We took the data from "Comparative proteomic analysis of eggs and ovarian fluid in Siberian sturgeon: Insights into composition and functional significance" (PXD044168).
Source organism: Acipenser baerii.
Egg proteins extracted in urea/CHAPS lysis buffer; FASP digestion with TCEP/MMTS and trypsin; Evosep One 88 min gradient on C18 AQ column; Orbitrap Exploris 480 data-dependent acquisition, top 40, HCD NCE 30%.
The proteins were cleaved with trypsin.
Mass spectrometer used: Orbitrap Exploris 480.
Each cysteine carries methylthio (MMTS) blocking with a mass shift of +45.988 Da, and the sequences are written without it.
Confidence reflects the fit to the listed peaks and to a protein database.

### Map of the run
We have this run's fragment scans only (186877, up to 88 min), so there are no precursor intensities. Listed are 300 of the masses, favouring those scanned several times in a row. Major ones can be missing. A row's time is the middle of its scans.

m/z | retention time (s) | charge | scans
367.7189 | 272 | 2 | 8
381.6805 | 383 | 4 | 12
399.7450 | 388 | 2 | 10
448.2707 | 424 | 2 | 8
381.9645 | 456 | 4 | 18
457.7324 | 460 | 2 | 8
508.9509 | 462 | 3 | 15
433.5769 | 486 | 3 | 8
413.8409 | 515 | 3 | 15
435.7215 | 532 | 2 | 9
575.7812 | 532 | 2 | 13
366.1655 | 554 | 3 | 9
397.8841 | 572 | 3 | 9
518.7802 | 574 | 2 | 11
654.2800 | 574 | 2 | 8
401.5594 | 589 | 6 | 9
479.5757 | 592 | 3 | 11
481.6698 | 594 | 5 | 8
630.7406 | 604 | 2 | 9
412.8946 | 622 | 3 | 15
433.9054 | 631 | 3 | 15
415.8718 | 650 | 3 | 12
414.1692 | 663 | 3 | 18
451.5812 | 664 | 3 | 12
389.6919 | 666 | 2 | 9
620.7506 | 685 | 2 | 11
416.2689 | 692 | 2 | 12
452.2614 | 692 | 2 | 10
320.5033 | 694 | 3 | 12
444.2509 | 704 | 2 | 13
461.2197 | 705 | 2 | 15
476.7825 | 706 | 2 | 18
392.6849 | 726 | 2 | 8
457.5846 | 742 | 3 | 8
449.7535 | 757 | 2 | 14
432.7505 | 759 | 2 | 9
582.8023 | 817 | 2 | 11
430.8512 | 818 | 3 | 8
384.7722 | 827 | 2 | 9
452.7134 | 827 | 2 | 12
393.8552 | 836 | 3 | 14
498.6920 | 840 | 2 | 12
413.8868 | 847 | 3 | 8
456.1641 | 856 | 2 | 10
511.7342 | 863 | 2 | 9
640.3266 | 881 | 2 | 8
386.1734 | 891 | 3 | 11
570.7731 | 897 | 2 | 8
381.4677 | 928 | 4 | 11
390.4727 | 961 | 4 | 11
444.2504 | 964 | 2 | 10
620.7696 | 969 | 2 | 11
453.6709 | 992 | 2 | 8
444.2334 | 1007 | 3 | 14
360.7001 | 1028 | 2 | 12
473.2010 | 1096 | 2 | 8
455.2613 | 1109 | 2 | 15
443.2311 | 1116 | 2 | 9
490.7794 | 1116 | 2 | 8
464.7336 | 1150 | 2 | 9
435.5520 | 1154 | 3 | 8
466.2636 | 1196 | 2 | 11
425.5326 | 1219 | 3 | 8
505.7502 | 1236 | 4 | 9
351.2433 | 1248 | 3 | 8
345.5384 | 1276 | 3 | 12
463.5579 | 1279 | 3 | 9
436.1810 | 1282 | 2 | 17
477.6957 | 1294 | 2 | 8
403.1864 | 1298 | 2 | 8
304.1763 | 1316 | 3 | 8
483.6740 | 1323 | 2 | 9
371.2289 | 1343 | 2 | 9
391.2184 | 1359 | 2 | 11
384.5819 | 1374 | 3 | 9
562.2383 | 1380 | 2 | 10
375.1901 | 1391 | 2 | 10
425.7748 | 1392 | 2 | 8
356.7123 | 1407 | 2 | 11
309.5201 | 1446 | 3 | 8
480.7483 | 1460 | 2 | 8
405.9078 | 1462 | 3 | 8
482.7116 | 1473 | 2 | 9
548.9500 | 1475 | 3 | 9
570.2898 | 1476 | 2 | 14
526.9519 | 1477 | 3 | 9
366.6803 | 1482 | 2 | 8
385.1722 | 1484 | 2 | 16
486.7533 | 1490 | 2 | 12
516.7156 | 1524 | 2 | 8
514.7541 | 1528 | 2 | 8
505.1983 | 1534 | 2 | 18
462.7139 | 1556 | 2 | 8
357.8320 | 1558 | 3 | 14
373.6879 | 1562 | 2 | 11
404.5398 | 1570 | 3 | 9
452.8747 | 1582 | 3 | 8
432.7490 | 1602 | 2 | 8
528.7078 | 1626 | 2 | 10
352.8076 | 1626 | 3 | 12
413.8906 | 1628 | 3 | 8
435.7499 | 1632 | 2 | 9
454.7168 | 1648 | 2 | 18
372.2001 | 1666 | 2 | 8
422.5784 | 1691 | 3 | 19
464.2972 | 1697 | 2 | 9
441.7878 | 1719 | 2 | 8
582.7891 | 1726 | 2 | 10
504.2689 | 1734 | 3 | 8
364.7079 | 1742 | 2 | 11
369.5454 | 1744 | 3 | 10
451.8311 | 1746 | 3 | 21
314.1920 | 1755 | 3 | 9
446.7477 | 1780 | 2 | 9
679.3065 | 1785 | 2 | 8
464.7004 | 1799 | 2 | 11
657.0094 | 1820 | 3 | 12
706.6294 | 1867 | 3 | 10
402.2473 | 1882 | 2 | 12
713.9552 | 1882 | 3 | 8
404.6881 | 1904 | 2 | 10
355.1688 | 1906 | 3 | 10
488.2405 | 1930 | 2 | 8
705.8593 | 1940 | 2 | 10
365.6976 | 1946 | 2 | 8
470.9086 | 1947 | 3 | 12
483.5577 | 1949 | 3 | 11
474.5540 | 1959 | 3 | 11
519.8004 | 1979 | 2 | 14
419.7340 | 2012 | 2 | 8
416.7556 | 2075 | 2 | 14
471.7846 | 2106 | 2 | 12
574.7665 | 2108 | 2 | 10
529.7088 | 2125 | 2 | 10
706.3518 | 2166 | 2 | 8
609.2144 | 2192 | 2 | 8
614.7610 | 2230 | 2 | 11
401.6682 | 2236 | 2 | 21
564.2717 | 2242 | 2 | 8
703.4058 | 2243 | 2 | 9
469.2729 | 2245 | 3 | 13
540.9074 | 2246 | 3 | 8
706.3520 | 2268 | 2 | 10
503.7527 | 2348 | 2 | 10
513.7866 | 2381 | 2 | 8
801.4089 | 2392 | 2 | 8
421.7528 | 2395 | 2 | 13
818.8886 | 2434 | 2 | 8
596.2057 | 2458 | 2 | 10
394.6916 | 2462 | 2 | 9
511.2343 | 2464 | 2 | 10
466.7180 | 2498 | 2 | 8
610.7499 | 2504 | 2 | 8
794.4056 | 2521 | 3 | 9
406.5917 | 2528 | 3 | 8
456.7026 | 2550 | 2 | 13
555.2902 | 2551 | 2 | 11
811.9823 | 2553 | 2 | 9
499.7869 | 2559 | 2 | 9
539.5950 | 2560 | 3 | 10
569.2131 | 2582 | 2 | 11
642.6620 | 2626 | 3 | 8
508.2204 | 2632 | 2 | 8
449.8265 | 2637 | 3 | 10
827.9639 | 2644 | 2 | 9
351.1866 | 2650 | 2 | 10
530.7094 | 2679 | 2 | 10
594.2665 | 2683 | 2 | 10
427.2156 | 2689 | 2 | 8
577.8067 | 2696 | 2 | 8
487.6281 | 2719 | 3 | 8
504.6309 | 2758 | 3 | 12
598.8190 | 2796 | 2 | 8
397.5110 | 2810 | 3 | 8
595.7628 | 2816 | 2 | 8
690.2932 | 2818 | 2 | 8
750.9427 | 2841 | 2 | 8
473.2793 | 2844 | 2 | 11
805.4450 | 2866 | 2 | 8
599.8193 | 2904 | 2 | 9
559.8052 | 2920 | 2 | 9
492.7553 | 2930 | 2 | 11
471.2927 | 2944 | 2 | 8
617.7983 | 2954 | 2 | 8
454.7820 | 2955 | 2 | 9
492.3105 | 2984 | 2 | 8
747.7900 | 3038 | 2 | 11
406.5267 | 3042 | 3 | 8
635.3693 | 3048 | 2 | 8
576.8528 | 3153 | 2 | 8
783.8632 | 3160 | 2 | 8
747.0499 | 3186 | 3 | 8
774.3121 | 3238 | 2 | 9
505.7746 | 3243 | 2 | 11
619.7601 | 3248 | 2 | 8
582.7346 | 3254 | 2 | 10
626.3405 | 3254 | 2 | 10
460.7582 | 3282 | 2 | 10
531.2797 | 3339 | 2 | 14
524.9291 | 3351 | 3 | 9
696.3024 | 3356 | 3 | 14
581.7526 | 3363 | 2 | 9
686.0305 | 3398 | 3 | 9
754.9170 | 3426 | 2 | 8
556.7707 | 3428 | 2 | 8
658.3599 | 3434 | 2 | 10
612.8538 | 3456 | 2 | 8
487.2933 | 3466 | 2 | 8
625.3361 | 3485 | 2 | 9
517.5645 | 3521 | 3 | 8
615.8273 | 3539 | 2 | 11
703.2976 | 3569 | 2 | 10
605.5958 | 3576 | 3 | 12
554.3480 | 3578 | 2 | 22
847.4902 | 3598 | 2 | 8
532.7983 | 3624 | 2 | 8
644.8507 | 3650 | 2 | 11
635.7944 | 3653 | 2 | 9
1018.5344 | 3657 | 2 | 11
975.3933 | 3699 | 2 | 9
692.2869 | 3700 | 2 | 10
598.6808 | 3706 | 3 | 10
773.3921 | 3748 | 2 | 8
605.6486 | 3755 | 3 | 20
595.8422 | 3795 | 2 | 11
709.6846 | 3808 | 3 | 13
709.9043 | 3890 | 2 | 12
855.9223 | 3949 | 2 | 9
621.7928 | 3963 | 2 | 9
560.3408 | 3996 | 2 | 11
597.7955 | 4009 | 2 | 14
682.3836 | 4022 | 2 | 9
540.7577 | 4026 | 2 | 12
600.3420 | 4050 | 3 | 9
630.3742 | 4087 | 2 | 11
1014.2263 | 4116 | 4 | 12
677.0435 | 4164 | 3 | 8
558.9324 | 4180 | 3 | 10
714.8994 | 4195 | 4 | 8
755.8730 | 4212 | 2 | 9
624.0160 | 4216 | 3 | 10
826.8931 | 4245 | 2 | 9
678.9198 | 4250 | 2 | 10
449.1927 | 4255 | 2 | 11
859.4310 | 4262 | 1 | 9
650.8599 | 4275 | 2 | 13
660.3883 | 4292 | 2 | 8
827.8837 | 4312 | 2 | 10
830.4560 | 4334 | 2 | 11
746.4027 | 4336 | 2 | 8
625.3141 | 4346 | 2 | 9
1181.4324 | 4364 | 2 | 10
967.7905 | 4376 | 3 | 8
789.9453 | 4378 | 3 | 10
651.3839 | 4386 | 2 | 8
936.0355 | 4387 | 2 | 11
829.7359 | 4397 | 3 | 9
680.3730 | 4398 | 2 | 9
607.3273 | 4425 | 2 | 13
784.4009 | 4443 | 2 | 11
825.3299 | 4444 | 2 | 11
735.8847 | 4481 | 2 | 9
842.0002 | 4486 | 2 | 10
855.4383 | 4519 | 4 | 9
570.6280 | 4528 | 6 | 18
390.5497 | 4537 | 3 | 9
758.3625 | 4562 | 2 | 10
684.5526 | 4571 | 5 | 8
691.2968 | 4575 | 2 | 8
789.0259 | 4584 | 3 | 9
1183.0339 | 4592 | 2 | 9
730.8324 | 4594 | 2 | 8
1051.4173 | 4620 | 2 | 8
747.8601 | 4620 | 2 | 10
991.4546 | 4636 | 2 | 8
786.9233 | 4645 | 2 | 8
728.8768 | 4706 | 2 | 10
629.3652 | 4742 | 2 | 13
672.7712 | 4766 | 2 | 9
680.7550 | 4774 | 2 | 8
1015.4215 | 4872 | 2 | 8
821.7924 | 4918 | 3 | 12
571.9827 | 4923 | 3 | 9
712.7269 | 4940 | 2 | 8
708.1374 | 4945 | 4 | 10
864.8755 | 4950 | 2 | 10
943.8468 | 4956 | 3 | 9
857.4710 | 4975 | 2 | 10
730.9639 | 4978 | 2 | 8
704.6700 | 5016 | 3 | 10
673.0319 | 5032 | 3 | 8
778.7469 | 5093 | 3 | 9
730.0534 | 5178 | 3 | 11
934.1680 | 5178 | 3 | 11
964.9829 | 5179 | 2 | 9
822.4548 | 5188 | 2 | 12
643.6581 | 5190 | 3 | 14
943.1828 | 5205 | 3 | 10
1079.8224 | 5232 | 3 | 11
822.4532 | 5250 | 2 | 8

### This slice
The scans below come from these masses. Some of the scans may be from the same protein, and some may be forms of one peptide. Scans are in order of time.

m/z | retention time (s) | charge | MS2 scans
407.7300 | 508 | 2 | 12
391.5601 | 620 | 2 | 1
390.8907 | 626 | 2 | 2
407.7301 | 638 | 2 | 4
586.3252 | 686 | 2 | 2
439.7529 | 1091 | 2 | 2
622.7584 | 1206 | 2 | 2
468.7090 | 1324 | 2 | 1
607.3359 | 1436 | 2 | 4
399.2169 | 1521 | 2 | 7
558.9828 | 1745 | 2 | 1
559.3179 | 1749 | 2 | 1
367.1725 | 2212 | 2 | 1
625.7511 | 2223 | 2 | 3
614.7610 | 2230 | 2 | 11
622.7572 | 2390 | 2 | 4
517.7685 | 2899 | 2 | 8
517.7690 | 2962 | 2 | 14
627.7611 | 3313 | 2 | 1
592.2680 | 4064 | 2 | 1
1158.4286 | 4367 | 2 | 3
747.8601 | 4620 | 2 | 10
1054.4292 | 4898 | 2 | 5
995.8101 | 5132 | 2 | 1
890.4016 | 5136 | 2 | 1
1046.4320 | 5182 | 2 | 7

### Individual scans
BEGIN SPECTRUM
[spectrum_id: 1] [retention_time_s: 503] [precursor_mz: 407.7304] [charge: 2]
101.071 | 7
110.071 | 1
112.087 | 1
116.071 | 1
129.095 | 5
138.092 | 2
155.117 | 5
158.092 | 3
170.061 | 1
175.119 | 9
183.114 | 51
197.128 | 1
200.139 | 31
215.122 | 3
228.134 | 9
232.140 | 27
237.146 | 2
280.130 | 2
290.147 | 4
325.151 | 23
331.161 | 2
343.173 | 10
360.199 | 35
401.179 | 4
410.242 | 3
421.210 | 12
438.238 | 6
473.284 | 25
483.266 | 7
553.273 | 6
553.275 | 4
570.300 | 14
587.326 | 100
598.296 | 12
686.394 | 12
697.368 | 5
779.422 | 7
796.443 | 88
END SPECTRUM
Peptide call: QVNLQGR
Estimated confidence: high
From: Vitellogenin-like (AOXY_G13922, A0AAD8G1Q3, Acipenser oxyrinchus)
Peaks accounted for:
587.326 y5+
360.199 y3+
200.139 a2+
232.140 y2+
473.284 y4+
325.151 b3-NH3+
570.300 y5-NH3+
686.394 y6+
343.173 y3-NH3+
175.119 y1+
228.134 b2+
101.071 a1+
438.238 b4-NH3+
158.092 y1-NH3+
237.146 y4++
112.087 imm R-NH3

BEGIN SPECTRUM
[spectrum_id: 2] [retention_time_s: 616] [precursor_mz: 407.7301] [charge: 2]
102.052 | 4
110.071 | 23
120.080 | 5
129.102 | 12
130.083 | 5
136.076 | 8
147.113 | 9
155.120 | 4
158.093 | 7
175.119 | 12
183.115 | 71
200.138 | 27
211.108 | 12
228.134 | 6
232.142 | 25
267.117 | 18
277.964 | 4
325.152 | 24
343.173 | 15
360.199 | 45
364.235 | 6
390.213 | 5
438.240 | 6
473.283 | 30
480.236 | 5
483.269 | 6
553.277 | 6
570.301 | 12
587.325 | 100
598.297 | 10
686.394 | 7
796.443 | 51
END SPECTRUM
Same precursor as scan 1, but 2 min later. The peaks in common include scan 1's b2+, y1+, y2+, y3+, y4+, y5+ and y6+.
Peptide call: QVNLQGR
Estimated confidence: high
From: Vitellogenin-like (AOXY_G13922, A0AAD8G1Q3, Acipenser oxyrinchus)
Peaks accounted for:
587.325 y5+
360.199 y3+
473.283 y4+
200.138 a2+
232.142 y2+
325.152 b3-NH3+
343.173 y3-NH3+
570.301 y5-NH3+
175.119 y1+
211.108 b2-NH3+
158.093 y1-NH3+
686.394 y6+
228.134 b2+

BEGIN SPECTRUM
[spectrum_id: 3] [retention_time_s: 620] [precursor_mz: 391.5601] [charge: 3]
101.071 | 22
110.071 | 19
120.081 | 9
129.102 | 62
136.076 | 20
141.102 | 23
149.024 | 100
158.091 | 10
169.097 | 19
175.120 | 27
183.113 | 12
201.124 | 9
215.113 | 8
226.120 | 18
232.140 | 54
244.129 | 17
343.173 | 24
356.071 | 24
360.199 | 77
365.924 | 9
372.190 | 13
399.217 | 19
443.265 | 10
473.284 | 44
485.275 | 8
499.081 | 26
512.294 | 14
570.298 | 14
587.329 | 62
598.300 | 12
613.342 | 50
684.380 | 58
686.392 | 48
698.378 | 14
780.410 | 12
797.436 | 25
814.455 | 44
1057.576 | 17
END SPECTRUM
Peptide call: LDKQVNLQGR as its M+2 isotope
Estimated confidence: high
From: Vitellogenin-like (AOXY_G13922, A0AAD8G1Q3, Acipenser oxyrinchus)
Peaks accounted for:
360.199 y3+
587.329 y5+
232.140 y2+
686.392 y6+
814.455 y7+
473.284 y4+
175.120 y1+
797.436 y7-NH3+
343.173 y3-NH3+
101.071 imm Q
399.217 y7-NH3++
1057.576 y9+
244.129 DK internal
570.298 y5-NH3+
698.378 b6+
372.190 DKQ internal
158.091 y1-NH3+
201.124 a2+
215.113 y2-NH3+
485.275 b4+

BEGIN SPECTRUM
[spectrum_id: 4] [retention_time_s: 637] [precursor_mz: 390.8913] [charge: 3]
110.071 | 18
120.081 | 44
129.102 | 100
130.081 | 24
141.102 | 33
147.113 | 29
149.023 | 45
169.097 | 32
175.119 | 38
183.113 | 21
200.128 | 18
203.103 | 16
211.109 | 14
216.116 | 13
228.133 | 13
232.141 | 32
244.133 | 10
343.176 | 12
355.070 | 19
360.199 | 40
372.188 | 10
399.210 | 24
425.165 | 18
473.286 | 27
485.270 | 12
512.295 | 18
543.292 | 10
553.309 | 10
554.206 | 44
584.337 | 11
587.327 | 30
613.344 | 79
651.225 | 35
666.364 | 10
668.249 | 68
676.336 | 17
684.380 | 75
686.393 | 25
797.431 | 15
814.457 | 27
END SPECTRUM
Relative to scan 1, the neutral mass is about 356.21 Da heavier. Shared peaks include scan 1's y1+, y2+, y3+, y4+, y5+ and y6+. Moved by the same mass: scan 1's b2+ to 584.337 (b5+ here).
Peptide call: LDKQVNLQGR
Estimated confidence: high
From: Vitellogenin-like (AOXY_G13922, A0AAD8G1Q3, Acipenser oxyrinchus)
Peaks accounted for:
360.199 y3+
175.119 y1+
232.141 y2+
587.327 y5+
814.457 y7+
473.286 y4+
686.393 y6+
399.210 y7-NH3++
797.431 y7-NH3+
211.109 b2-H2O+
343.176 y3-NH3+
485.270 b4+
584.337 b5+
372.188 DKQ internal

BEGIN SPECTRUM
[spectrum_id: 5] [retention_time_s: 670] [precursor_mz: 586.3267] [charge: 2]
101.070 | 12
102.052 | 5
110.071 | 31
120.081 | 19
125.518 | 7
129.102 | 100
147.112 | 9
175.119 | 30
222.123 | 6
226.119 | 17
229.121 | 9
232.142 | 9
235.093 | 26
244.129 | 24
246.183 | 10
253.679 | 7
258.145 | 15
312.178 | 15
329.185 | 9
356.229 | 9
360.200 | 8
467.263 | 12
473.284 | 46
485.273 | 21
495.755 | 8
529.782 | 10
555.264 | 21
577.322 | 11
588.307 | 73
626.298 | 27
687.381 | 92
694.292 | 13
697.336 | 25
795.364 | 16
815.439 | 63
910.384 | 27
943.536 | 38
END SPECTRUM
Against scan 4, this peptide measures about 0.99 Da heavier. The peaks in common include that scan's b4+, y1+, y2+, y3+ and y4+. Shifted by that mass: that scan's y5+ to 588.307, y6+ to 687.381, y7+ to 815.439.
Peptide call: LDKQVN[+0.9840]LQGR
Estimated confidence: high
From: Vitellogenin-like (AOXY_G13922, A0AAD8G1Q3, Acipenser oxyrinchus)
Peaks accounted for:
687.381 y6+
588.307 y5+
815.439 y7+
473.284 y4+
943.536 y8+
175.119 y1+
244.129 DK internal
485.273 b4+
101.070 imm Q
467.263 b4-H2O+
577.322 precursor-H2O++
529.782 y9++
232.142 y2+
229.121 b2+
356.229 KQV internal
360.200 y3+

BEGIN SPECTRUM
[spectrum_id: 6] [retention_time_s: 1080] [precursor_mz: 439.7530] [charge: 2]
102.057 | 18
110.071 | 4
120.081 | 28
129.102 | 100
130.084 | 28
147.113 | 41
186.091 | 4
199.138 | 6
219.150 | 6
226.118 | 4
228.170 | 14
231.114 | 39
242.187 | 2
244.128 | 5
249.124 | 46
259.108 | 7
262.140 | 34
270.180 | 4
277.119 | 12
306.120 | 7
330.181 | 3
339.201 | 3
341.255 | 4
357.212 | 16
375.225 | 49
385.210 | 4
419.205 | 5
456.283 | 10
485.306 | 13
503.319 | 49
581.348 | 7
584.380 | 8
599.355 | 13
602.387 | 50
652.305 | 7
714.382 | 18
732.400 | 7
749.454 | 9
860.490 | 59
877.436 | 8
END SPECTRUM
Peptide call: EFVKLDK
Estimated confidence: high
From: Vitellogenin-like (AOXY_G13922, A0AAD8G1Q3, Acipenser oxyrinchus)
Peaks accounted for:
129.102 y1-H2O+
602.387 y5+
503.319 y4+
375.225 y3+
249.124 a2+
147.113 y1+
262.140 y2+
120.081 imm F
130.084 y1-NH3+
714.382 b6-H2O+
102.057 a1+
357.212 y3-H2O+
228.170 VK internal
599.355 b5-H2O+
485.306 y4-H2O+
277.119 b2+
456.283 VKLD internal
749.454 y6+
584.380 y5-H2O+
732.400 b6+
259.108 b2-H2O+
244.128 y2-H2O+
341.255 VKL internal
242.187 KL internal

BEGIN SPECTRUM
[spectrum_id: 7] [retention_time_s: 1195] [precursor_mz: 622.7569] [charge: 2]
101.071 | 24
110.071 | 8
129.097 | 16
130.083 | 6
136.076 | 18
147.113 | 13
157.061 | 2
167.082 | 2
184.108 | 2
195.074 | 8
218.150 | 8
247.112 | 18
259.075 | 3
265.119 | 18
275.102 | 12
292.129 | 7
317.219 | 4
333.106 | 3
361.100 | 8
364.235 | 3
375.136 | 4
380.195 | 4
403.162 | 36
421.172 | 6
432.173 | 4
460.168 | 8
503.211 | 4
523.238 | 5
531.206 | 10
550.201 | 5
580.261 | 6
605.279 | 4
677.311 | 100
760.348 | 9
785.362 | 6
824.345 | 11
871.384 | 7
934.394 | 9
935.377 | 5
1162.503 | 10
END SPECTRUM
Peptide call: EYQM[+15.9949]PGGCVAK
Estimated confidence: high
From: Vitellogenin-like (AOXY_G13922, A0AAD8G1Q3, Acipenser oxyrinchus)
Peaks accounted for:
677.311 y7+
403.162 b3-H2O+
101.071 imm Q
265.119 a2+
136.076 imm Y
147.113 y1+
275.102 b2-H2O+
824.345 y8+
531.206 PGGCVA internal
760.348 y8-CH4SO+
218.150 y2+
361.100 PGGC internal
460.168 PGGCV internal
292.129 YQ internal
421.172 b3+
580.261 y6+
935.377 y9-NH3+
523.238 y5+
550.201 b4-H2O+
317.219 y3+

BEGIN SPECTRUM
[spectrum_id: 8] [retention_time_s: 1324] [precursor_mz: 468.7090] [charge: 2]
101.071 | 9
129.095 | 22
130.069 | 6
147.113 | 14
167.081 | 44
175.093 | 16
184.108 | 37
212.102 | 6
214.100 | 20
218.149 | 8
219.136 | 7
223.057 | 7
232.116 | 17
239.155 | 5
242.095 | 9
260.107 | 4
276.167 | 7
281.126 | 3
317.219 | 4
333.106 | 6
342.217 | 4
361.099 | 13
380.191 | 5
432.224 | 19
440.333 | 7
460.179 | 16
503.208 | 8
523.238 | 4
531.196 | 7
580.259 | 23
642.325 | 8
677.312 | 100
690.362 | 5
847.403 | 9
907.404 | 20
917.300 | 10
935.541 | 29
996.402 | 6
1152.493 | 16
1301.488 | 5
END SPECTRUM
Compared with scan 7, this peptide measures about 308.10 Da lighter. Recurring here: scan 7's y1+, y2+, y3+, y5+, y6+ and y7+.
Peptide call: QMPGGCVAK
Estimated confidence: high
From: Vitellogenin-like (AOXY_G13922, A0AAD8G1Q3, Acipenser oxyrinchus)
Peaks accounted for:
677.312 y7+
580.259 y6+
147.113 y1+
361.099 PGGC internal
242.095 b2-H2O+
101.071 a1+
218.149 y2+
212.102 PGG internal
523.238 y5+
317.219 y3+
260.107 b2+

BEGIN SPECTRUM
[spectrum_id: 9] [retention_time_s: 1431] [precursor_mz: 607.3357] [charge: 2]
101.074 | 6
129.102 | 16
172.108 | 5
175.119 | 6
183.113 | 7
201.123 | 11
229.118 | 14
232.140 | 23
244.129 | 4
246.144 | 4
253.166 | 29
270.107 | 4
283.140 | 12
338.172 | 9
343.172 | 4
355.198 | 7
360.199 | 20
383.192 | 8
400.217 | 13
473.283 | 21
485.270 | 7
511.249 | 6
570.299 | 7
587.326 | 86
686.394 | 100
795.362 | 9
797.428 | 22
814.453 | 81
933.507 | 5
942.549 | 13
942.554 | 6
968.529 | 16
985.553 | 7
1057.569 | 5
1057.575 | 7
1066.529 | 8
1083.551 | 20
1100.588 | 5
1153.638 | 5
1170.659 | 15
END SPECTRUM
Relative to scan 4, the neutral mass is about 43.00 Da heavier. Recurring here: scan 4's y1+, y2+, y3+, y4+, y5+, y6+ and y7+.
Peptide call: LDK[+43.0058]QVNLQGR
Estimated confidence: fairly high
From: Vitellogenin-like (AOXY_G13922, A0AAD8G1Q3, Acipenser oxyrinchus)
Peaks accounted for:
686.394 y6+
587.326 y5+
814.453 y7+
232.140 y2+
797.428 y7-NH3+
473.283 y4+
1083.551 y9-NH3+
360.199 y3+
968.529 y8-NH3+
229.118 b2+
400.217 b3+
201.123 a2+
383.192 b3-NH3+
985.553 y8+
570.299 y5-NH3+
175.119 y1+
511.249 b4-NH3+
1100.588 y9+
343.172 y3-NH3+

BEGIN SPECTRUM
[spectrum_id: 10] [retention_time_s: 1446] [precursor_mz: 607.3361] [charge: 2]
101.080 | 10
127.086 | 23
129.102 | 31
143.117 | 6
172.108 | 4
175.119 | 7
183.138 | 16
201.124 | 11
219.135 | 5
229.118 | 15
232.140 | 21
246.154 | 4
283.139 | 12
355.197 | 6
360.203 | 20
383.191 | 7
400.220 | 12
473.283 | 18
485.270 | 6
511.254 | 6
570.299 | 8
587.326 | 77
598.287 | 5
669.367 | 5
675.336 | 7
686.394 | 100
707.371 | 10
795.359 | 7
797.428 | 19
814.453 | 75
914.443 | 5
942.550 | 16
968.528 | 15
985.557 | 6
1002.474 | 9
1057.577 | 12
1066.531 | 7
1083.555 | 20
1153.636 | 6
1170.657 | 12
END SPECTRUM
The same precursor as scan 9 and at about the same time. Recurring here: that scan's y1+, y2+, y3+, y4+, y5+, y6+, y7+ and y8+.
Peptide call: LDK[+43.0058]QVNLQGR
Estimated confidence: fairly high
From: Vitellogenin-like (AOXY_G13922, A0AAD8G1Q3, Acipenser oxyrinchus)
Peaks accounted for:
686.394 y6+
587.326 y5+
814.453 y7+
232.140 y2+
360.203 y3+
1083.555 y9-NH3+
797.428 y7-NH3+
473.283 y4+
968.528 y8-NH3+
229.118 b2+
400.220 b3+
201.124 a2+
570.299 y5-NH3+
175.119 y1+
383.191 b3-NH3+
985.557 y8+
511.254 b4-NH3+
669.367 y6-NH3+

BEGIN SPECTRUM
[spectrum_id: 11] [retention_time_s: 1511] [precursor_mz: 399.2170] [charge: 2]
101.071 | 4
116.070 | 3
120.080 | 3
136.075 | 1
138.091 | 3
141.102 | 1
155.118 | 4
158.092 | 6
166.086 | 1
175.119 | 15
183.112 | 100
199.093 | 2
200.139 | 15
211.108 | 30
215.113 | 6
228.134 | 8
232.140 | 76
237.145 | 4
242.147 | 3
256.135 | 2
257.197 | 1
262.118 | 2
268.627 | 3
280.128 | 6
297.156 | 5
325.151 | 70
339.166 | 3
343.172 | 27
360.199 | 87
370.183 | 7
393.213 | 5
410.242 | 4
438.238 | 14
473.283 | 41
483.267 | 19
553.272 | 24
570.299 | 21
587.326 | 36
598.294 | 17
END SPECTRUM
Relative to scan 2, the neutral mass is about 17.03 Da lighter. The peaks in common include that scan's y1+, y2+, y3+, y4+ and y5+. Shifted by that mass: scan 2's b2+ to 211.108.
Peptide call: [-17.0265]-QVNLQGR
Estimated confidence: high
From: Vitellogenin-like (AOXY_G13922, A0AAD8G1Q3, Acipenser oxyrinchus)
Peaks accounted for:
183.112 a2+
360.199 y3+
232.140 y2+
325.151 b3+
473.283 y4+
587.326 y5+
211.108 b2+
343.172 y3-NH3+
570.299 y5-NH3+
175.119 y1+
200.139 NL-CO internal
438.238 b4+
228.134 NL internal
158.092 y1-NH3+
215.113 y2-NH3+
297.156 a3+
101.071 imm Q
410.242 a4+
237.145 y4++
242.147 LQ internal

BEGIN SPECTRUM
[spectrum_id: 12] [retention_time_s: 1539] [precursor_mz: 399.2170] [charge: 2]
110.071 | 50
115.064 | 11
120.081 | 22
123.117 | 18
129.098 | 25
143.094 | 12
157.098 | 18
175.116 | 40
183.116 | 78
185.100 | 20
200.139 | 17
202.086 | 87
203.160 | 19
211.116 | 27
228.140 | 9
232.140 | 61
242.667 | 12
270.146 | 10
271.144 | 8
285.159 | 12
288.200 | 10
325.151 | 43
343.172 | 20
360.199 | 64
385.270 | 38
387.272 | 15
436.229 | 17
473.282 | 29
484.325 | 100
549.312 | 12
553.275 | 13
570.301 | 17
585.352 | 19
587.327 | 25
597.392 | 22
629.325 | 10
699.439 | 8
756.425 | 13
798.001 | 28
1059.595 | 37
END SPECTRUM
The same precursor as scan 11 and at about the same time. Recurring here: scan 11's b3+, y1+, y2+, y3+, y4+ and y5+.
Peptide call: [-17.0265]-QVNLQGR
Estimated confidence: high
From: Vitellogenin-like (AOXY_G13922, A0AAD8G1Q3, Acipenser oxyrinchus)
Peaks accounted for:
360.199 y3+
232.140 y2+
325.151 b3+
175.116 y1+
473.282 y4+
587.327 y5+
343.172 y3-NH3+
570.301 y5-NH3+

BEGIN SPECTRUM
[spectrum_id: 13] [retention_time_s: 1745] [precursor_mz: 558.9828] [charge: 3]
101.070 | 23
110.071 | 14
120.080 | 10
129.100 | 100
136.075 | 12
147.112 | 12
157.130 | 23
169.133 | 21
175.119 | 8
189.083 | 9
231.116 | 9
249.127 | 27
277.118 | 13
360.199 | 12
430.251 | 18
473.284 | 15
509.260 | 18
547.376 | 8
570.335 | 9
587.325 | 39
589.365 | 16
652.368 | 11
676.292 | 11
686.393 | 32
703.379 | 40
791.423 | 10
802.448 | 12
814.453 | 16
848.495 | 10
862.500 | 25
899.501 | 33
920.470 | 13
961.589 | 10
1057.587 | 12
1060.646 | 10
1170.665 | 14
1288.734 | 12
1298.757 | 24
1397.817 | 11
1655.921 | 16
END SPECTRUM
Peptide call: EFVKLDKQVNLQGR as its M+1 isotope
Estimated confidence: high
From: Vitellogenin-like (AOXY_G13922, A0AAD8G1Q3, Acipenser oxyrinchus)
Peaks accounted for:
587.325 y5+
686.393 y6+
249.127 a2+
1298.757 y11+
101.070 imm Q
814.453 y7+
473.284 y4+
1170.665 y10+
277.118 b2+
360.199 y3+
1057.587 y9+
1397.817 y12+
120.080 imm F
175.119 y1+

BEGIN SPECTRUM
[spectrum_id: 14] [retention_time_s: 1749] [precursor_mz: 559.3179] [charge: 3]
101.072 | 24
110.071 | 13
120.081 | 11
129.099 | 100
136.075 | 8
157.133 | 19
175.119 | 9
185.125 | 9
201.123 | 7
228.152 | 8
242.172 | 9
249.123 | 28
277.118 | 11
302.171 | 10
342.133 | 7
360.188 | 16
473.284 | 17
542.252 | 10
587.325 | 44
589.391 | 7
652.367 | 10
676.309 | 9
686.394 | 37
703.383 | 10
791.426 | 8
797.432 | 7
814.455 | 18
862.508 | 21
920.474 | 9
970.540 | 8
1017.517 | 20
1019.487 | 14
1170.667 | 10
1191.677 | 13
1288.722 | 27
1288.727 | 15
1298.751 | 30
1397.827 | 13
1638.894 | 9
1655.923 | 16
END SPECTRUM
Peptide call: EFVKLDKQVNLQGR as its M+2 isotope
Estimated confidence: high
From: Vitellogenin-like (AOXY_G13922, A0AAD8G1Q3, Acipenser oxyrinchus)
Peaks accounted for:
587.325 y5+
686.394 y6+
1298.751 y11+
249.123 a2+
814.455 y7+
473.284 y4+
1397.827 y12+
277.118 b2+
120.081 imm F
1170.667 y10+
175.119 y1+
970.540 b8-H2O+
797.432 y7-NH3+

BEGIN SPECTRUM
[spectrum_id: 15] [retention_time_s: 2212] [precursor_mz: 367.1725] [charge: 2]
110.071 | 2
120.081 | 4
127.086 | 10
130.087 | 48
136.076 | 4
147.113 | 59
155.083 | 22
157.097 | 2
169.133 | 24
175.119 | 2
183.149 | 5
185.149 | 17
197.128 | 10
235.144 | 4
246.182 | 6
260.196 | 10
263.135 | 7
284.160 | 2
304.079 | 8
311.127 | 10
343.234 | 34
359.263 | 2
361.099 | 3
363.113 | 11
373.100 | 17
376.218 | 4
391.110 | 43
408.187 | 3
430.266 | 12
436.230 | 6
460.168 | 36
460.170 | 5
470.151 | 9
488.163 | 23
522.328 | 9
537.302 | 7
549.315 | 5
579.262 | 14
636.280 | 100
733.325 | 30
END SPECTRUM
Peptide call: PGCSPVK
Estimated confidence: high
From: Vitellogenin-like (AOXY_G13922, A0AAD8G1Q3, Acipenser oxyrinchus)
Peaks accounted for:
636.280 y6+
147.113 y1+
130.087 y1-NH3+
391.110 b4+
460.168 a5+
343.234 y3+
169.133 PV-CO internal
488.163 b5+
155.083 b2+
373.100 b4-H2O+
579.262 y5+
430.266 y4+
363.113 a4+
127.086 a2+
197.128 PV internal
470.151 b5-H2O+
304.079 b3+
246.182 y2+
284.160 SPV internal

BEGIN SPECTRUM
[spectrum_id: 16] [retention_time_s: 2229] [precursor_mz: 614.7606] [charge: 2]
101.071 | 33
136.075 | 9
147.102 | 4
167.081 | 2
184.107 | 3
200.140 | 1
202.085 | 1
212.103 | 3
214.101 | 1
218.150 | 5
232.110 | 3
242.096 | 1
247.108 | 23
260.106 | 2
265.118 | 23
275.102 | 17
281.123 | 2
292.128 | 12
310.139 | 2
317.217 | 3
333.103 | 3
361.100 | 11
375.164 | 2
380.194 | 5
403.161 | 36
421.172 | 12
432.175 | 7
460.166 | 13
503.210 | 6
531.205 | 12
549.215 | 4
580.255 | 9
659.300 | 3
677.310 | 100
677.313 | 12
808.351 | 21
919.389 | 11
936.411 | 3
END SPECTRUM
Relative to scan 7, this peptide measures about 15.99 Da lighter. Shared peaks include scan 7's b3+, y2+, y3+, y6+ and y7+. Shifted by that mass: that scan's y8+ to 808.351.
Peptide call: EYQMPGGCVAK
Estimated confidence: high
From: Vitellogenin-like (AOXY_G13922, A0AAD8G1Q3, Acipenser oxyrinchus)
Peaks accounted for:
677.310 y7+
403.161 b3-H2O+
101.071 imm Q
265.118 a2+
808.351 y8+
275.102 b2-H2O+
460.166 PGGCV internal
531.205 PGGCVA internal
292.128 YQ internal
421.172 b3+
361.100 PGGC internal
919.389 y9-NH3+
136.075 imm Y
580.255 y6+
218.150 y2+
212.103 PGG internal
936.411 y9+
232.110 QM-CO internal
317.217 y3+
260.106 QM internal
200.140 y2-H2O+

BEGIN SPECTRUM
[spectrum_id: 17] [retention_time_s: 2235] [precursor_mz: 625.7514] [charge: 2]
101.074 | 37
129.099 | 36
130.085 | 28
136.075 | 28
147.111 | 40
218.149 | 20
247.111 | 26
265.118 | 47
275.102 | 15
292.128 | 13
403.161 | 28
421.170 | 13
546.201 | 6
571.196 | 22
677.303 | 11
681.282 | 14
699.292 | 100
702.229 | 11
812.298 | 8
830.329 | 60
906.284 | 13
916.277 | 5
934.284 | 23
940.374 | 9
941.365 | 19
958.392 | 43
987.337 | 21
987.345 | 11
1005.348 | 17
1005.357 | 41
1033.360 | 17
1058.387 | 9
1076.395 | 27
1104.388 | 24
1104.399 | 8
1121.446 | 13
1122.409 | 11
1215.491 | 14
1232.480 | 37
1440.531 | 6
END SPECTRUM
Peptide call: unassigned

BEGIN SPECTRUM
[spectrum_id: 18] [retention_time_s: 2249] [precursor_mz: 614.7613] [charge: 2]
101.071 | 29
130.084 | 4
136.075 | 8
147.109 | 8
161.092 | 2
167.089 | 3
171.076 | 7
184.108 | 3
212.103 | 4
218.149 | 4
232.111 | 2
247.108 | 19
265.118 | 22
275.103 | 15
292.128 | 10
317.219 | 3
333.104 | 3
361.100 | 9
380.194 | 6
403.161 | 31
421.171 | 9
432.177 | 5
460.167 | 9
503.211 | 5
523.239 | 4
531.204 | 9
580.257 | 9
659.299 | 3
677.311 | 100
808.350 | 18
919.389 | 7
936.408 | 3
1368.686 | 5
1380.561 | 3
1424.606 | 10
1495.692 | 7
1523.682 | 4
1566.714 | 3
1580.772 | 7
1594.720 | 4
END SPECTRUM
The same precursor as scan 16 and at about the same time. Shared peaks include scan 16's b3+, y2+, y3+, y6+, y7+, y8+ and y9+.
Peptide call: EYQMPGGCVAK
Estimated confidence: high
From: Vitellogenin-like (AOXY_G13922, A0AAD8G1Q3, Acipenser oxyrinchus)
Peaks accounted for:
677.311 y7+
403.161 b3-H2O+
101.071 imm Q
265.118 a2+
808.350 y8+
275.103 b2-H2O+
292.128 YQ internal
421.171 b3+
531.204 PGGCVA internal
361.100 PGGC internal
580.257 y6+
460.167 PGGCV internal
136.075 imm Y
919.389 y9-NH3+
130.084 y1-NH3+
218.149 y2+
212.103 PGG internal
523.239 y5+
317.219 y3+
936.408 y9+

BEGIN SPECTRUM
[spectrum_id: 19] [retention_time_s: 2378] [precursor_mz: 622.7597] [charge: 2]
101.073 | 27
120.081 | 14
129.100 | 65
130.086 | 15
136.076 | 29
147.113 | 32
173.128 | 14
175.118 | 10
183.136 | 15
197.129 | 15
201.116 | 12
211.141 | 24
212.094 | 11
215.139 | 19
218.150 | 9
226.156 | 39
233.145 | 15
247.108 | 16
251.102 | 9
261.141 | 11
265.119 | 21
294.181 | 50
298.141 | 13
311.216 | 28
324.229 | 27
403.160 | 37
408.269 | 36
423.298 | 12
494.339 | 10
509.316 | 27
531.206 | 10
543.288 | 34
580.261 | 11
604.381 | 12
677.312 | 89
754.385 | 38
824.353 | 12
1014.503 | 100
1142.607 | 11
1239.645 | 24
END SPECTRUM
Same precursor as scan 7, but 20 min later. Recurring here: scan 7's y1+, y2+, y6+, y7+ and y8+.
Peptide call: EYQM[+15.9949]PGGCVAK
Estimated confidence: high
From: Vitellogenin-like (AOXY_G13922, A0AAD8G1Q3, Acipenser oxyrinchus)
Peaks accounted for:
677.312 y7+
403.160 b3-H2O+
147.113 y1+
136.076 imm Y
265.119 a2+
130.086 y1-NH3+
824.353 y8+
580.261 y6+
531.206 PGGCVA internal
218.150 y2+

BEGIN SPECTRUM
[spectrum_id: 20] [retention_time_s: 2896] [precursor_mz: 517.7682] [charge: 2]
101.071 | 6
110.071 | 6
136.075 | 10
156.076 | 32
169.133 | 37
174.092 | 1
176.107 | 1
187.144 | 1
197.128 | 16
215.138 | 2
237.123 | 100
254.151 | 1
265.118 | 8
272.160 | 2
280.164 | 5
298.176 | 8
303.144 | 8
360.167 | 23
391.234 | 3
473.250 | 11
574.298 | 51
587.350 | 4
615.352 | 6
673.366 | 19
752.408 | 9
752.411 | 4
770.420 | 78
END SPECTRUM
Peptide call: TYPVTIGFH
Estimated confidence: high
From: Vitellogenin-like (AOXY_G13922, A0AAD8G1Q3, Acipenser oxyrinchus)
Peaks accounted for:
237.123 a2+
770.420 y7+
574.298 y5+
169.133 PV-CO internal
156.076 y1+
360.167 y3+
673.366 y6+
197.128 PV internal
473.250 y4+
136.075 imm Y
752.408 y7-H2O+
298.176 PVT internal
303.144 y2+
265.118 b2+
615.352 PVTIGF internal
110.071 imm H
280.164 PVT-H2O internal
272.160 TIG internal
215.138 TI internal
187.144 TI-CO internal
254.151 TIG-H2O internal

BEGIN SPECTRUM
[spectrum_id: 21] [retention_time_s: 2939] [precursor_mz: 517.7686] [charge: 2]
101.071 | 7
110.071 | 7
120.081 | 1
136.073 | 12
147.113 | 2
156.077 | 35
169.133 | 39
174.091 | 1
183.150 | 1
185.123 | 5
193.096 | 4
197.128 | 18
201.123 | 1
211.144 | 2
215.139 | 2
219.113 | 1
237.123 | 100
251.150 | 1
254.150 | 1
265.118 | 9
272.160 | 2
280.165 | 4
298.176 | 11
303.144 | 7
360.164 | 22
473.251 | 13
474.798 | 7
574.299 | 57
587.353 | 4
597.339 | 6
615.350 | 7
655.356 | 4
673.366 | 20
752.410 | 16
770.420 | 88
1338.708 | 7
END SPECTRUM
Same precursor as scan 20. Shared peaks include scan 20's b2+, y1+, y2+, y3+, y4+, y5+, y6+ and y7+.
Peptide call: TYPVTIGFH
Estimated confidence: high
From: Vitellogenin-like (AOXY_G13922, A0AAD8G1Q3, Acipenser oxyrinchus)
Peaks accounted for:
237.123 a2+
770.420 y7+
574.299 y5+
169.133 PV-CO internal
156.077 y1+
360.164 y3+
673.366 y6+
197.128 PV internal
752.410 y7-H2O+
473.251 y4+
298.176 PVT internal
265.118 b2+
303.144 y2+
110.071 imm H
615.350 PVTIGF internal
280.165 PVT-H2O internal
655.356 y6-H2O+
215.139 TI internal
272.160 TIG internal
120.081 imm F
201.123 VT internal
254.150 TIG-H2O internal

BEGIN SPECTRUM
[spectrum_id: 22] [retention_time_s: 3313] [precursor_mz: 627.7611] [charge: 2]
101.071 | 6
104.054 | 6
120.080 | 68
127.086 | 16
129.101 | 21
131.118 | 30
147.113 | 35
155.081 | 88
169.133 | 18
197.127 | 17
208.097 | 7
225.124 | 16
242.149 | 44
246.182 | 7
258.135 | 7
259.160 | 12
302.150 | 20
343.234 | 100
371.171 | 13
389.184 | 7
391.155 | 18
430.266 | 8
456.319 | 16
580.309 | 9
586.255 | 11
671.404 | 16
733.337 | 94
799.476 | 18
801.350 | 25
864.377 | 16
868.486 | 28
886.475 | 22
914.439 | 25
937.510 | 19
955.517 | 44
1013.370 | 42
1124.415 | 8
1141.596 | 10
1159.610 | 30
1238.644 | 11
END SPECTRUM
Relative to scan 15, this peptide measures about 521.18 Da heavier. The peaks in common include that scan's y1+, y2+, y3+ and y4+.
Peptide call: LQCMPGCSPVK
Estimated confidence: high
From: Vitellogenin-like (AOXY_G13922, A0AAD8G1Q3, Acipenser oxyrinchus)
Peaks accounted for:
343.234 y3+
733.337 y7+
242.149 b2+
1013.370 y9+
147.113 y1+
129.101 y1-H2O+
864.377 y8+
225.124 b2-NH3+
430.266 y4+
1124.415 y10-NH3+
246.182 y2+
101.071 imm Q
104.054 imm M

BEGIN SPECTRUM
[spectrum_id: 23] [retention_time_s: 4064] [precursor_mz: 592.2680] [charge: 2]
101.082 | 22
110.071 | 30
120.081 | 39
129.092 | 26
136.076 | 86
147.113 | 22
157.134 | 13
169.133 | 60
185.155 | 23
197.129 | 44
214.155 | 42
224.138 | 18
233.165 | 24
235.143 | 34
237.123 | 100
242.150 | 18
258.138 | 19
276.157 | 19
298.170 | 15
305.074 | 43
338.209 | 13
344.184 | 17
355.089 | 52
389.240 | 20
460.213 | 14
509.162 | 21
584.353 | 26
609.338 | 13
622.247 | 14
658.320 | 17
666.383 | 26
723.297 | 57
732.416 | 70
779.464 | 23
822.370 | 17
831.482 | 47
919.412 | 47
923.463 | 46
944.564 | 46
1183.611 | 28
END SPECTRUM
Compared with scan 21, the neutral mass is about 149.00 Da heavier. Shifted by that mass: scan 21's y1+ to 305.074 (y2+ here), y3+ to 509.162 (y4+ here), y4+ to 622.247 (y5+ here), y5+ to 723.297 (y6+ here), y6+ to 822.370 (y7+ here).
Peptide call: TYPVTIGFHC
Estimated confidence: high
From: Vitellogenin-like (AOXY_G13922, A0AAD8G1Q3, Acipenser oxyrinchus)
Peaks accounted for:
237.123 a2+
136.076 imm Y
723.297 y6+
919.412 y8+
305.074 y2+
120.081 imm F
110.071 imm H
509.162 y4+
822.370 y7+
622.247 y5+
460.213 y8++

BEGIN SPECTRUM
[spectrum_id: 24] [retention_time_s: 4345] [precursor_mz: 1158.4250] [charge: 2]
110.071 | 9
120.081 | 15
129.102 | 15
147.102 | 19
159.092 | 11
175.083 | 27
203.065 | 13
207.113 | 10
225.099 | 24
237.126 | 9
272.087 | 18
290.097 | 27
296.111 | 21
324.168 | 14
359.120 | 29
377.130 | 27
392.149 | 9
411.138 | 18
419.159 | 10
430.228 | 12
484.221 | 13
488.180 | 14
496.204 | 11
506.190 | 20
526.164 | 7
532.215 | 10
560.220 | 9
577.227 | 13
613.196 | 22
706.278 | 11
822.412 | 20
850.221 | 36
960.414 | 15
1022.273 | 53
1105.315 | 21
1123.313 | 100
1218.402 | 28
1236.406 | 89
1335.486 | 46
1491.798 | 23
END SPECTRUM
Peptide call: SSDSFAQSWVVTGDSCSDDCK
Estimated confidence: fairly high
From: Vitellogenin-like (AOXY_G13922, A0AAD8G1Q3, Acipenser oxyrinchus)
Peaks accounted for:
359.120 b4-H2O+
290.097 b3+
377.130 b4+
613.196 y5+
296.111 y2+
506.190 b5-H2O+
272.087 b3-H2O+
411.138 y3+
129.102 y1-H2O+
120.081 imm F
577.227 b6-H2O+
159.092 imm W
526.164 y4+

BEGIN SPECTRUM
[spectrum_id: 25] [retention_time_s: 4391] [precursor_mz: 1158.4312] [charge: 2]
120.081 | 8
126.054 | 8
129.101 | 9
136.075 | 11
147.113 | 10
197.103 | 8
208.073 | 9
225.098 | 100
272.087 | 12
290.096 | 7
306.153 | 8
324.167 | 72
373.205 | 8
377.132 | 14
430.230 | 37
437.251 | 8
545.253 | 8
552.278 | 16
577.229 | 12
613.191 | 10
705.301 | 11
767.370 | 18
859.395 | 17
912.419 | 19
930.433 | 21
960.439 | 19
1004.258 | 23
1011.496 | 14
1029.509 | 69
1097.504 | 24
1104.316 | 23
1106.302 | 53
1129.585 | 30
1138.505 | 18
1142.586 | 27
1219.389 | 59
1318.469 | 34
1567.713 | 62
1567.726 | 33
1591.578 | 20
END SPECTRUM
The same precursor as scan 24. Recurring here: scan 24's b3+, b4+ and y5+.
Peptide call: SSDSFAQSWVVTGDSCSDDCK
Estimated confidence: low
From: Vitellogenin-like (AOXY_G13922, A0AAD8G1Q3, Acipenser oxyrinchus), if the peptide is right
Peaks accounted for:
1104.316 y10-H2O+
1004.258 y9-NH3+
377.132 b4+
577.229 b6-H2O+
272.087 b3-H2O+
147.113 y1+
613.191 y5+
129.101 y1-H2O+
120.081 imm F
290.096 b3+

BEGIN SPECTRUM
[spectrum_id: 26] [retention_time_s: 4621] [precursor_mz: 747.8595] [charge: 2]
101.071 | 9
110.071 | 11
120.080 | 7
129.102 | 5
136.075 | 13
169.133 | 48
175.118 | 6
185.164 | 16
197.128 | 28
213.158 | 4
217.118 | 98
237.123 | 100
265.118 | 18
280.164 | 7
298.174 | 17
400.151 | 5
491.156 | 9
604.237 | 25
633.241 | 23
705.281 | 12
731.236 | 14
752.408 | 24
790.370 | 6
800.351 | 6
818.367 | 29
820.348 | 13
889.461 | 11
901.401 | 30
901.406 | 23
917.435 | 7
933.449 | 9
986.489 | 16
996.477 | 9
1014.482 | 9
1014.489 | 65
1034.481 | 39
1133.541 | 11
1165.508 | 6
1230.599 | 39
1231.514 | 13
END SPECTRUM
Against scan 23, the neutral mass is about 311.18 Da heavier. Shifted by that mass: that scan's y4+ to 820.348 (y7+ here), y6+ to 1034.481 (y9+ here), y7+ to 1133.541 (y10+ here), y8+ to 1230.599 (y11+ here).
Peptide call: TYPVTIGFHCLPT
Estimated confidence: high
From: Vitellogenin-like (AOXY_G13922, A0AAD8G1Q3, Acipenser oxyrinchus)
Peaks accounted for:
237.123 a2+
217.118 y2+
169.133 PV-CO internal
1230.599 y11+
1034.481 y9+
197.128 PV internal
265.118 b2+
298.174 PVT internal
136.075 imm Y
820.348 y7+
110.071 imm H
1133.541 y10+
120.080 imm F
280.164 PVT-H2O internal
1165.508 b10+

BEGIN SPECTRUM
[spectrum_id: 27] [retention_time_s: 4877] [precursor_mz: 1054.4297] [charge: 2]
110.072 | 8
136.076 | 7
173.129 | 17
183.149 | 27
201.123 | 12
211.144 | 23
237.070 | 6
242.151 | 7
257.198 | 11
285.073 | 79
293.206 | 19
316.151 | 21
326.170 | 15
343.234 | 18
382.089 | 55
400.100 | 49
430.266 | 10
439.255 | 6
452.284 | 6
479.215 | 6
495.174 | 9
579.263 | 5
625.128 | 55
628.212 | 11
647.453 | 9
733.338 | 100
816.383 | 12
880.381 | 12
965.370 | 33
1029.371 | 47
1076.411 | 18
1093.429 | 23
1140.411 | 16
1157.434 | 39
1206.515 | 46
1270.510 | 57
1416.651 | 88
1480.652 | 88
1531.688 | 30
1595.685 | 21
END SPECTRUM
Compared with scan 22, the neutral mass is about 853.34 Da heavier. Shared peaks include that scan's y3+, y4+ and y7+.
Peptide call: CYSIDPILQCM[+15.9949]PGCSPVK
Estimated confidence: high
From: Vitellogenin-like (AOXY_G13922, A0AAD8G1Q3, Acipenser oxyrinchus)
Peaks accounted for:
733.338 y7+
1416.651 y13-CH4SO+
1480.652 y13+
285.073 a2+
1270.510 y11+
382.089 b3-H2O+
400.100 b3+
1029.371 y9+
1206.515 y11-CH4SO+
1157.434 y10+
965.370 y9-CH4SO+
1531.688 y14-CH4SO+
183.149 PI-CO internal
1093.429 y10-CH4SO+
211.144 PI internal
1595.685 y14+
316.151 SID internal
343.234 y3+
173.129 SI-CO internal
1140.411 y10-NH3+
326.170 IDP internal
201.123 SI internal
880.381 y8+
628.212 b5+
430.266 y4+
495.174 b4-H2O+
136.076 imm Y
242.151 LQ internal
452.284 PILQ internal
439.255 IDPI internal
479.215 YSID internal
579.263 y5+

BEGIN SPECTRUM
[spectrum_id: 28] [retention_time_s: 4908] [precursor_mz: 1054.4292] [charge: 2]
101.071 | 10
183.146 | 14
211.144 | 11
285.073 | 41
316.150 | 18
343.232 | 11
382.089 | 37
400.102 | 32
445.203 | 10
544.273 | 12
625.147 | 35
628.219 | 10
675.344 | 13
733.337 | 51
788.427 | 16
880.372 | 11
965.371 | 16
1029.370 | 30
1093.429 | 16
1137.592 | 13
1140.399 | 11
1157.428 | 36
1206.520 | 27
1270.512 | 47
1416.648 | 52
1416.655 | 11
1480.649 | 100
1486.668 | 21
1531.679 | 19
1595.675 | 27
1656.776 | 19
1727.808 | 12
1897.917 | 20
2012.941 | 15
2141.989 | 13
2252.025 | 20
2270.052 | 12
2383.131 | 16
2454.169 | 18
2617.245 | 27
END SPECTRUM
Same precursor as scan 27. Recurring here: that scan's y3+, y7+, y8+, y9+, y10+, y11+, y13+ and y14+.
Peptide call: CYSIDPILQCM[+15.9949]PGCSPVK
Estimated confidence: high
From: Vitellogenin-like (AOXY_G13922, A0AAD8G1Q3, Acipenser oxyrinchus)
Peaks accounted for:
1480.649 y13+
1416.648 y13-CH4SO+
733.337 y7+
1270.512 y11+
285.073 a2+
382.089 b3-H2O+
1157.428 y10+
400.102 b3+
1029.370 y9+
1206.520 y11-CH4SO+
1595.675 y14+
1531.679 y14-CH4SO+
316.150 SID internal
965.371 y9-CH4SO+
1093.429 y10-CH4SO+
343.232 y3+
211.144 PI internal
880.372 y8+
1140.399 y10-NH3+
101.071 imm Q

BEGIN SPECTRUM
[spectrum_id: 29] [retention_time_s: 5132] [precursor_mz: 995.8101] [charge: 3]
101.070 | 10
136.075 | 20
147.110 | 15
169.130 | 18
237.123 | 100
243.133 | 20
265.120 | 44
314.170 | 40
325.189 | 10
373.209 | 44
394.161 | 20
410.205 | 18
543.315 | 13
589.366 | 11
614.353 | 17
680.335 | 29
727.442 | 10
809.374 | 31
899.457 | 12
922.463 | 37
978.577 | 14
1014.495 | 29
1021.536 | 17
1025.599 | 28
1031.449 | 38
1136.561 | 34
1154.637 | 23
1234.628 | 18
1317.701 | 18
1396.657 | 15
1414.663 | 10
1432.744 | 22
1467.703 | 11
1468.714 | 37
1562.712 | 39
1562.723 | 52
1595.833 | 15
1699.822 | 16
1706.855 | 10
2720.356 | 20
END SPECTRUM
Peptide call: TYPVTIGFHCLPTDSAVDVLEGNFSQK as its M+1 isotope
Estimated confidence: fairly high
From: Vitellogenin-like (AOXY_G13922, A0AAD8G1Q3, Acipenser oxyrinchus)
Peaks accounted for:
237.123 a2+
265.120 b2+
314.170 VDV internal
922.463 y8+
1136.561 y10+
809.374 y7+
680.335 y6+
136.075 imm Y
2720.356 y25+
1021.536 y9+
1706.855 y16+
101.070 imm Q

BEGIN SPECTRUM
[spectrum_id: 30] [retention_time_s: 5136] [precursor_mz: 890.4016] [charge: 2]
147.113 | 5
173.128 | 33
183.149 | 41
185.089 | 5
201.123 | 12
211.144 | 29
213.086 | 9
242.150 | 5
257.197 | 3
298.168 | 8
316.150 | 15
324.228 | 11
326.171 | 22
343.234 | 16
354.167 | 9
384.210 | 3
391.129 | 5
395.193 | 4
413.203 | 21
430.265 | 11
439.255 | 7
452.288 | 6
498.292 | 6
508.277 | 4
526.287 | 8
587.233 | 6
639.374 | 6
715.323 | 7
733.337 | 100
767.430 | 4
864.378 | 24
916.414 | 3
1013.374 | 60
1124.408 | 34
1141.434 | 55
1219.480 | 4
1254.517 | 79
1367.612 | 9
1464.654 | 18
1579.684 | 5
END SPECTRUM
Compared with scan 22, the neutral mass is about 525.28 Da heavier. Shared peaks include scan 22's y1+, y3+, y4+, y7+, y8+ and y9+. Shifted by that mass: that scan's b2+ to 767.430 (b7+ here).
Peptide call: SIDPILQCMPGCSPVK
Estimated confidence: high
From: Vitellogenin-like (AOXY_G13922, A0AAD8G1Q3, Acipenser oxyrinchus)
Peaks accounted for:
733.337 y7+
1254.517 y11+
1013.374 y9+
1141.434 y10+
183.149 PI-CO internal
1124.408 y10-NH3+
173.128 a2+
211.144 PI internal
864.378 y8+
326.171 IDP internal
413.203 b4+
1464.654 y13+
343.234 y3+
316.150 b3+
201.123 b2+
324.228 PIL internal
430.265 y4+
213.086 DP internal
1367.612 y12+
526.287 b5+
439.255 IDPI internal
715.323 y7-H2O+
452.288 PILQ internal
587.233 PGCSPV internal
498.292 a5+
639.374 b6+
242.150 LQ internal
147.113 y1+
1579.684 y14+
508.277 b5-H2O+
395.193 b4-H2O+
767.430 b7+

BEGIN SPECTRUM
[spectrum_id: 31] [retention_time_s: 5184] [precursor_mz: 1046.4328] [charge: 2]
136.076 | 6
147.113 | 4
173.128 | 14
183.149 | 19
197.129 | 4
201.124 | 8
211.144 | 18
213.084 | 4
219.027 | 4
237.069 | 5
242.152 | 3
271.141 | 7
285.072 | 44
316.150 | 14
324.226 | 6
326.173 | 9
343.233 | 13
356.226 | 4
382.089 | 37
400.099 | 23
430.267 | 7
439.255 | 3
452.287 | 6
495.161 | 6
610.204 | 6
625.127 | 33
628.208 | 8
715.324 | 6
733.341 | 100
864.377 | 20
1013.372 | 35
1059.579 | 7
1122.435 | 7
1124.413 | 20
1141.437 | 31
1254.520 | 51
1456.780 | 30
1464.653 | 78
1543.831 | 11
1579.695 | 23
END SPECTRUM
Compared with scan 28, the neutral mass is about 15.99 Da lighter. The peaks in common include scan 28's b3+, y3+ and y7+. Shifted by that mass: scan 28's y8+ to 864.377, y9+ to 1013.372, y10+ to 1141.437, y11+ to 1254.520, y13+ to 1464.653.
Peptide call: CYSIDPILQCMPGCSPVK
Estimated confidence: high
From: Vitellogenin-like (AOXY_G13922, A0AAD8G1Q3, Acipenser oxyrinchus)
Peaks accounted for:
733.341 y7+
1464.653 y13+
1254.520 y11+
285.072 a2+
382.089 b3-H2O+
1013.372 y9+
1141.437 y10+
400.099 b3+
1579.695 y14+
864.377 y8+
1124.413 y10-NH3+
183.149 PI-CO internal
211.144 PI internal
316.150 SID internal
173.128 SI-CO internal
343.233 y3+
326.173 IDP internal
201.124 SI internal
628.208 b5+
430.267 y4+
136.076 imm Y
452.287 PILQ internal
610.204 b5-H2O+
324.226 PIL internal
715.324 y7-H2O+
147.113 y1+
197.129 PV internal
439.255 IDPI internal
242.152 LQ internal

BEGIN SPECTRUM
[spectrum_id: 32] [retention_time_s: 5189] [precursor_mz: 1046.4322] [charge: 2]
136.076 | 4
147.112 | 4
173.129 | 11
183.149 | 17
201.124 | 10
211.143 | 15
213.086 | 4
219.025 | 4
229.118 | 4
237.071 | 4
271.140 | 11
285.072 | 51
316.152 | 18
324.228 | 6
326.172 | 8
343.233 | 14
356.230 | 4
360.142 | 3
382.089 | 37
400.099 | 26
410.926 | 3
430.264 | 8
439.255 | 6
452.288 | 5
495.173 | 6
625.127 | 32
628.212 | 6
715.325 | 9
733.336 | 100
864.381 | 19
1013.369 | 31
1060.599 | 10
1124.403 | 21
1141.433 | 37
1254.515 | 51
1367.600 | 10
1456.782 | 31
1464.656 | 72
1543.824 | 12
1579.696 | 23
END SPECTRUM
The same precursor as scan 31 and at about the same time. Recurring here: scan 31's y4+, y7+, y8+, y9+, y10+, y11+, y13+ and y14+.
Peptide call: CYSIDPILQCMPGCSPVK
Estimated confidence: high
From: Vitellogenin-like (AOXY_G13922, A0AAD8G1Q3, Acipenser oxyrinchus)
Peaks accounted for:
733.336 y7+
1464.656 y13+
285.072 a2+
1254.515 y11+
382.089 b3-H2O+
1141.433 y10+
1013.369 y9+
400.099 b3+
1579.696 y14+
1124.403 y10-NH3+
864.381 y8+
316.152 SID internal
183.149 PI-CO internal
211.143 PI internal
343.233 y3+
173.129 SI-CO internal
201.124 SI internal
1367.600 y12+
715.325 y7-H2O+
326.172 IDP internal
430.264 y4+
495.173 b4-H2O+
628.212 b5+
324.228 PIL internal
439.255 IDPI internal
452.288 PILQ internal
147.112 y1+
213.086 DP internal
136.076 imm Y
229.118 ID internal

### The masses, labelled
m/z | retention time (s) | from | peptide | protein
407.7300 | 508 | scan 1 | QVNLQGR | Vitellogenin-like (A0AAD8G1Q3)
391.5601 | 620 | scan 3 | LDKQVNLQGR as its M+2 isotope | Vitellogenin-like (A0AAD8G1Q3)
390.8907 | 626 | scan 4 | LDKQVNLQGR | Vitellogenin-like (A0AAD8G1Q3)
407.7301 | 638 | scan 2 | QVNLQGR | Vitellogenin-like (A0AAD8G1Q3)
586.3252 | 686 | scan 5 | LDKQVN[+0.9840]LQGR | Vitellogenin-like (A0AAD8G1Q3)
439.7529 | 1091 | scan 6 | EFVKLDK | Vitellogenin-like (A0AAD8G1Q3)
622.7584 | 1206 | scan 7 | EYQM[+15.9949]PGGCVAK | Vitellogenin-like (A0AAD8G1Q3)
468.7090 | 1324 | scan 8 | QMPGGCVAK | Vitellogenin-like (A0AAD8G1Q3)
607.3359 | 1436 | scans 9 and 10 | LDK[+43.0058]QVNLQGR | Vitellogenin-like (A0AAD8G1Q3)
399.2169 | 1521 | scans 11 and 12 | [-17.0265]-QVNLQGR | Vitellogenin-like (A0AAD8G1Q3)
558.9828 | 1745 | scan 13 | EFVKLDKQVNLQGR as its M+1 isotope | Vitellogenin-like (A0AAD8G1Q3)
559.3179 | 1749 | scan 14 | EFVKLDKQVNLQGR as its M+2 isotope | Vitellogenin-like (A0AAD8G1Q3)
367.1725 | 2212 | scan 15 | PGCSPVK | Vitellogenin-like (A0AAD8G1Q3)
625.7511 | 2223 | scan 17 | unknown | -
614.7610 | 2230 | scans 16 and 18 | EYQMPGGCVAK | Vitellogenin-like (A0AAD8G1Q3)
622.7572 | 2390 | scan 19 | EYQM[+15.9949]PGGCVAK | Vitellogenin-like (A0AAD8G1Q3)
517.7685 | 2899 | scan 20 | TYPVTIGFH | Vitellogenin-like (A0AAD8G1Q3)
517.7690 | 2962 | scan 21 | TYPVTIGFH | Vitellogenin-like (A0AAD8G1Q3)
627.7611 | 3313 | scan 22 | LQCMPGCSPVK | Vitellogenin-like (A0AAD8G1Q3)
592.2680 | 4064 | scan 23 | TYPVTIGFHC | Vitellogenin-like (A0AAD8G1Q3)
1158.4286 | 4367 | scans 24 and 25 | SSDSFAQSWVVTGDSCSDDCK | Vitellogenin-like (A0AAD8G1Q3)
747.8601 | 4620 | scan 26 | TYPVTIGFHCLPT | Vitellogenin-like (A0AAD8G1Q3)
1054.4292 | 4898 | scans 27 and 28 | CYSIDPILQCM[+15.9949]PGCSPVK | Vitellogenin-like (A0AAD8G1Q3)
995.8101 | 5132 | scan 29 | TYPVTIGFHCLPTDSAVDVLEGNFSQK as its M+1 isotope | Vitellogenin-like (A0AAD8G1Q3)
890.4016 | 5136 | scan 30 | SIDPILQCMPGCSPVK | Vitellogenin-like (A0AAD8G1Q3)
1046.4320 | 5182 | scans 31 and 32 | CYSIDPILQCMPGCSPVK | Vitellogenin-like (A0AAD8G1Q3)

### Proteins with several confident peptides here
- Scans 1, 2, 3, 4, 5, 6, 7, 8, 9, 10, 11, 12, 13, 14, 15, 16, 18, 19, 20, 21, 22, 23, 24, 26, 27, 28, 29, 30, 31 and 32: 15 peptides of Vitellogenin-like (AOXY_G13922, A0AAD8G1Q3, Acipenser oxyrinchus). These scans cover residues 1632-1663, 1667-1680 and 1684-1728 of its 1749 residues. Scan 25 may belong here too.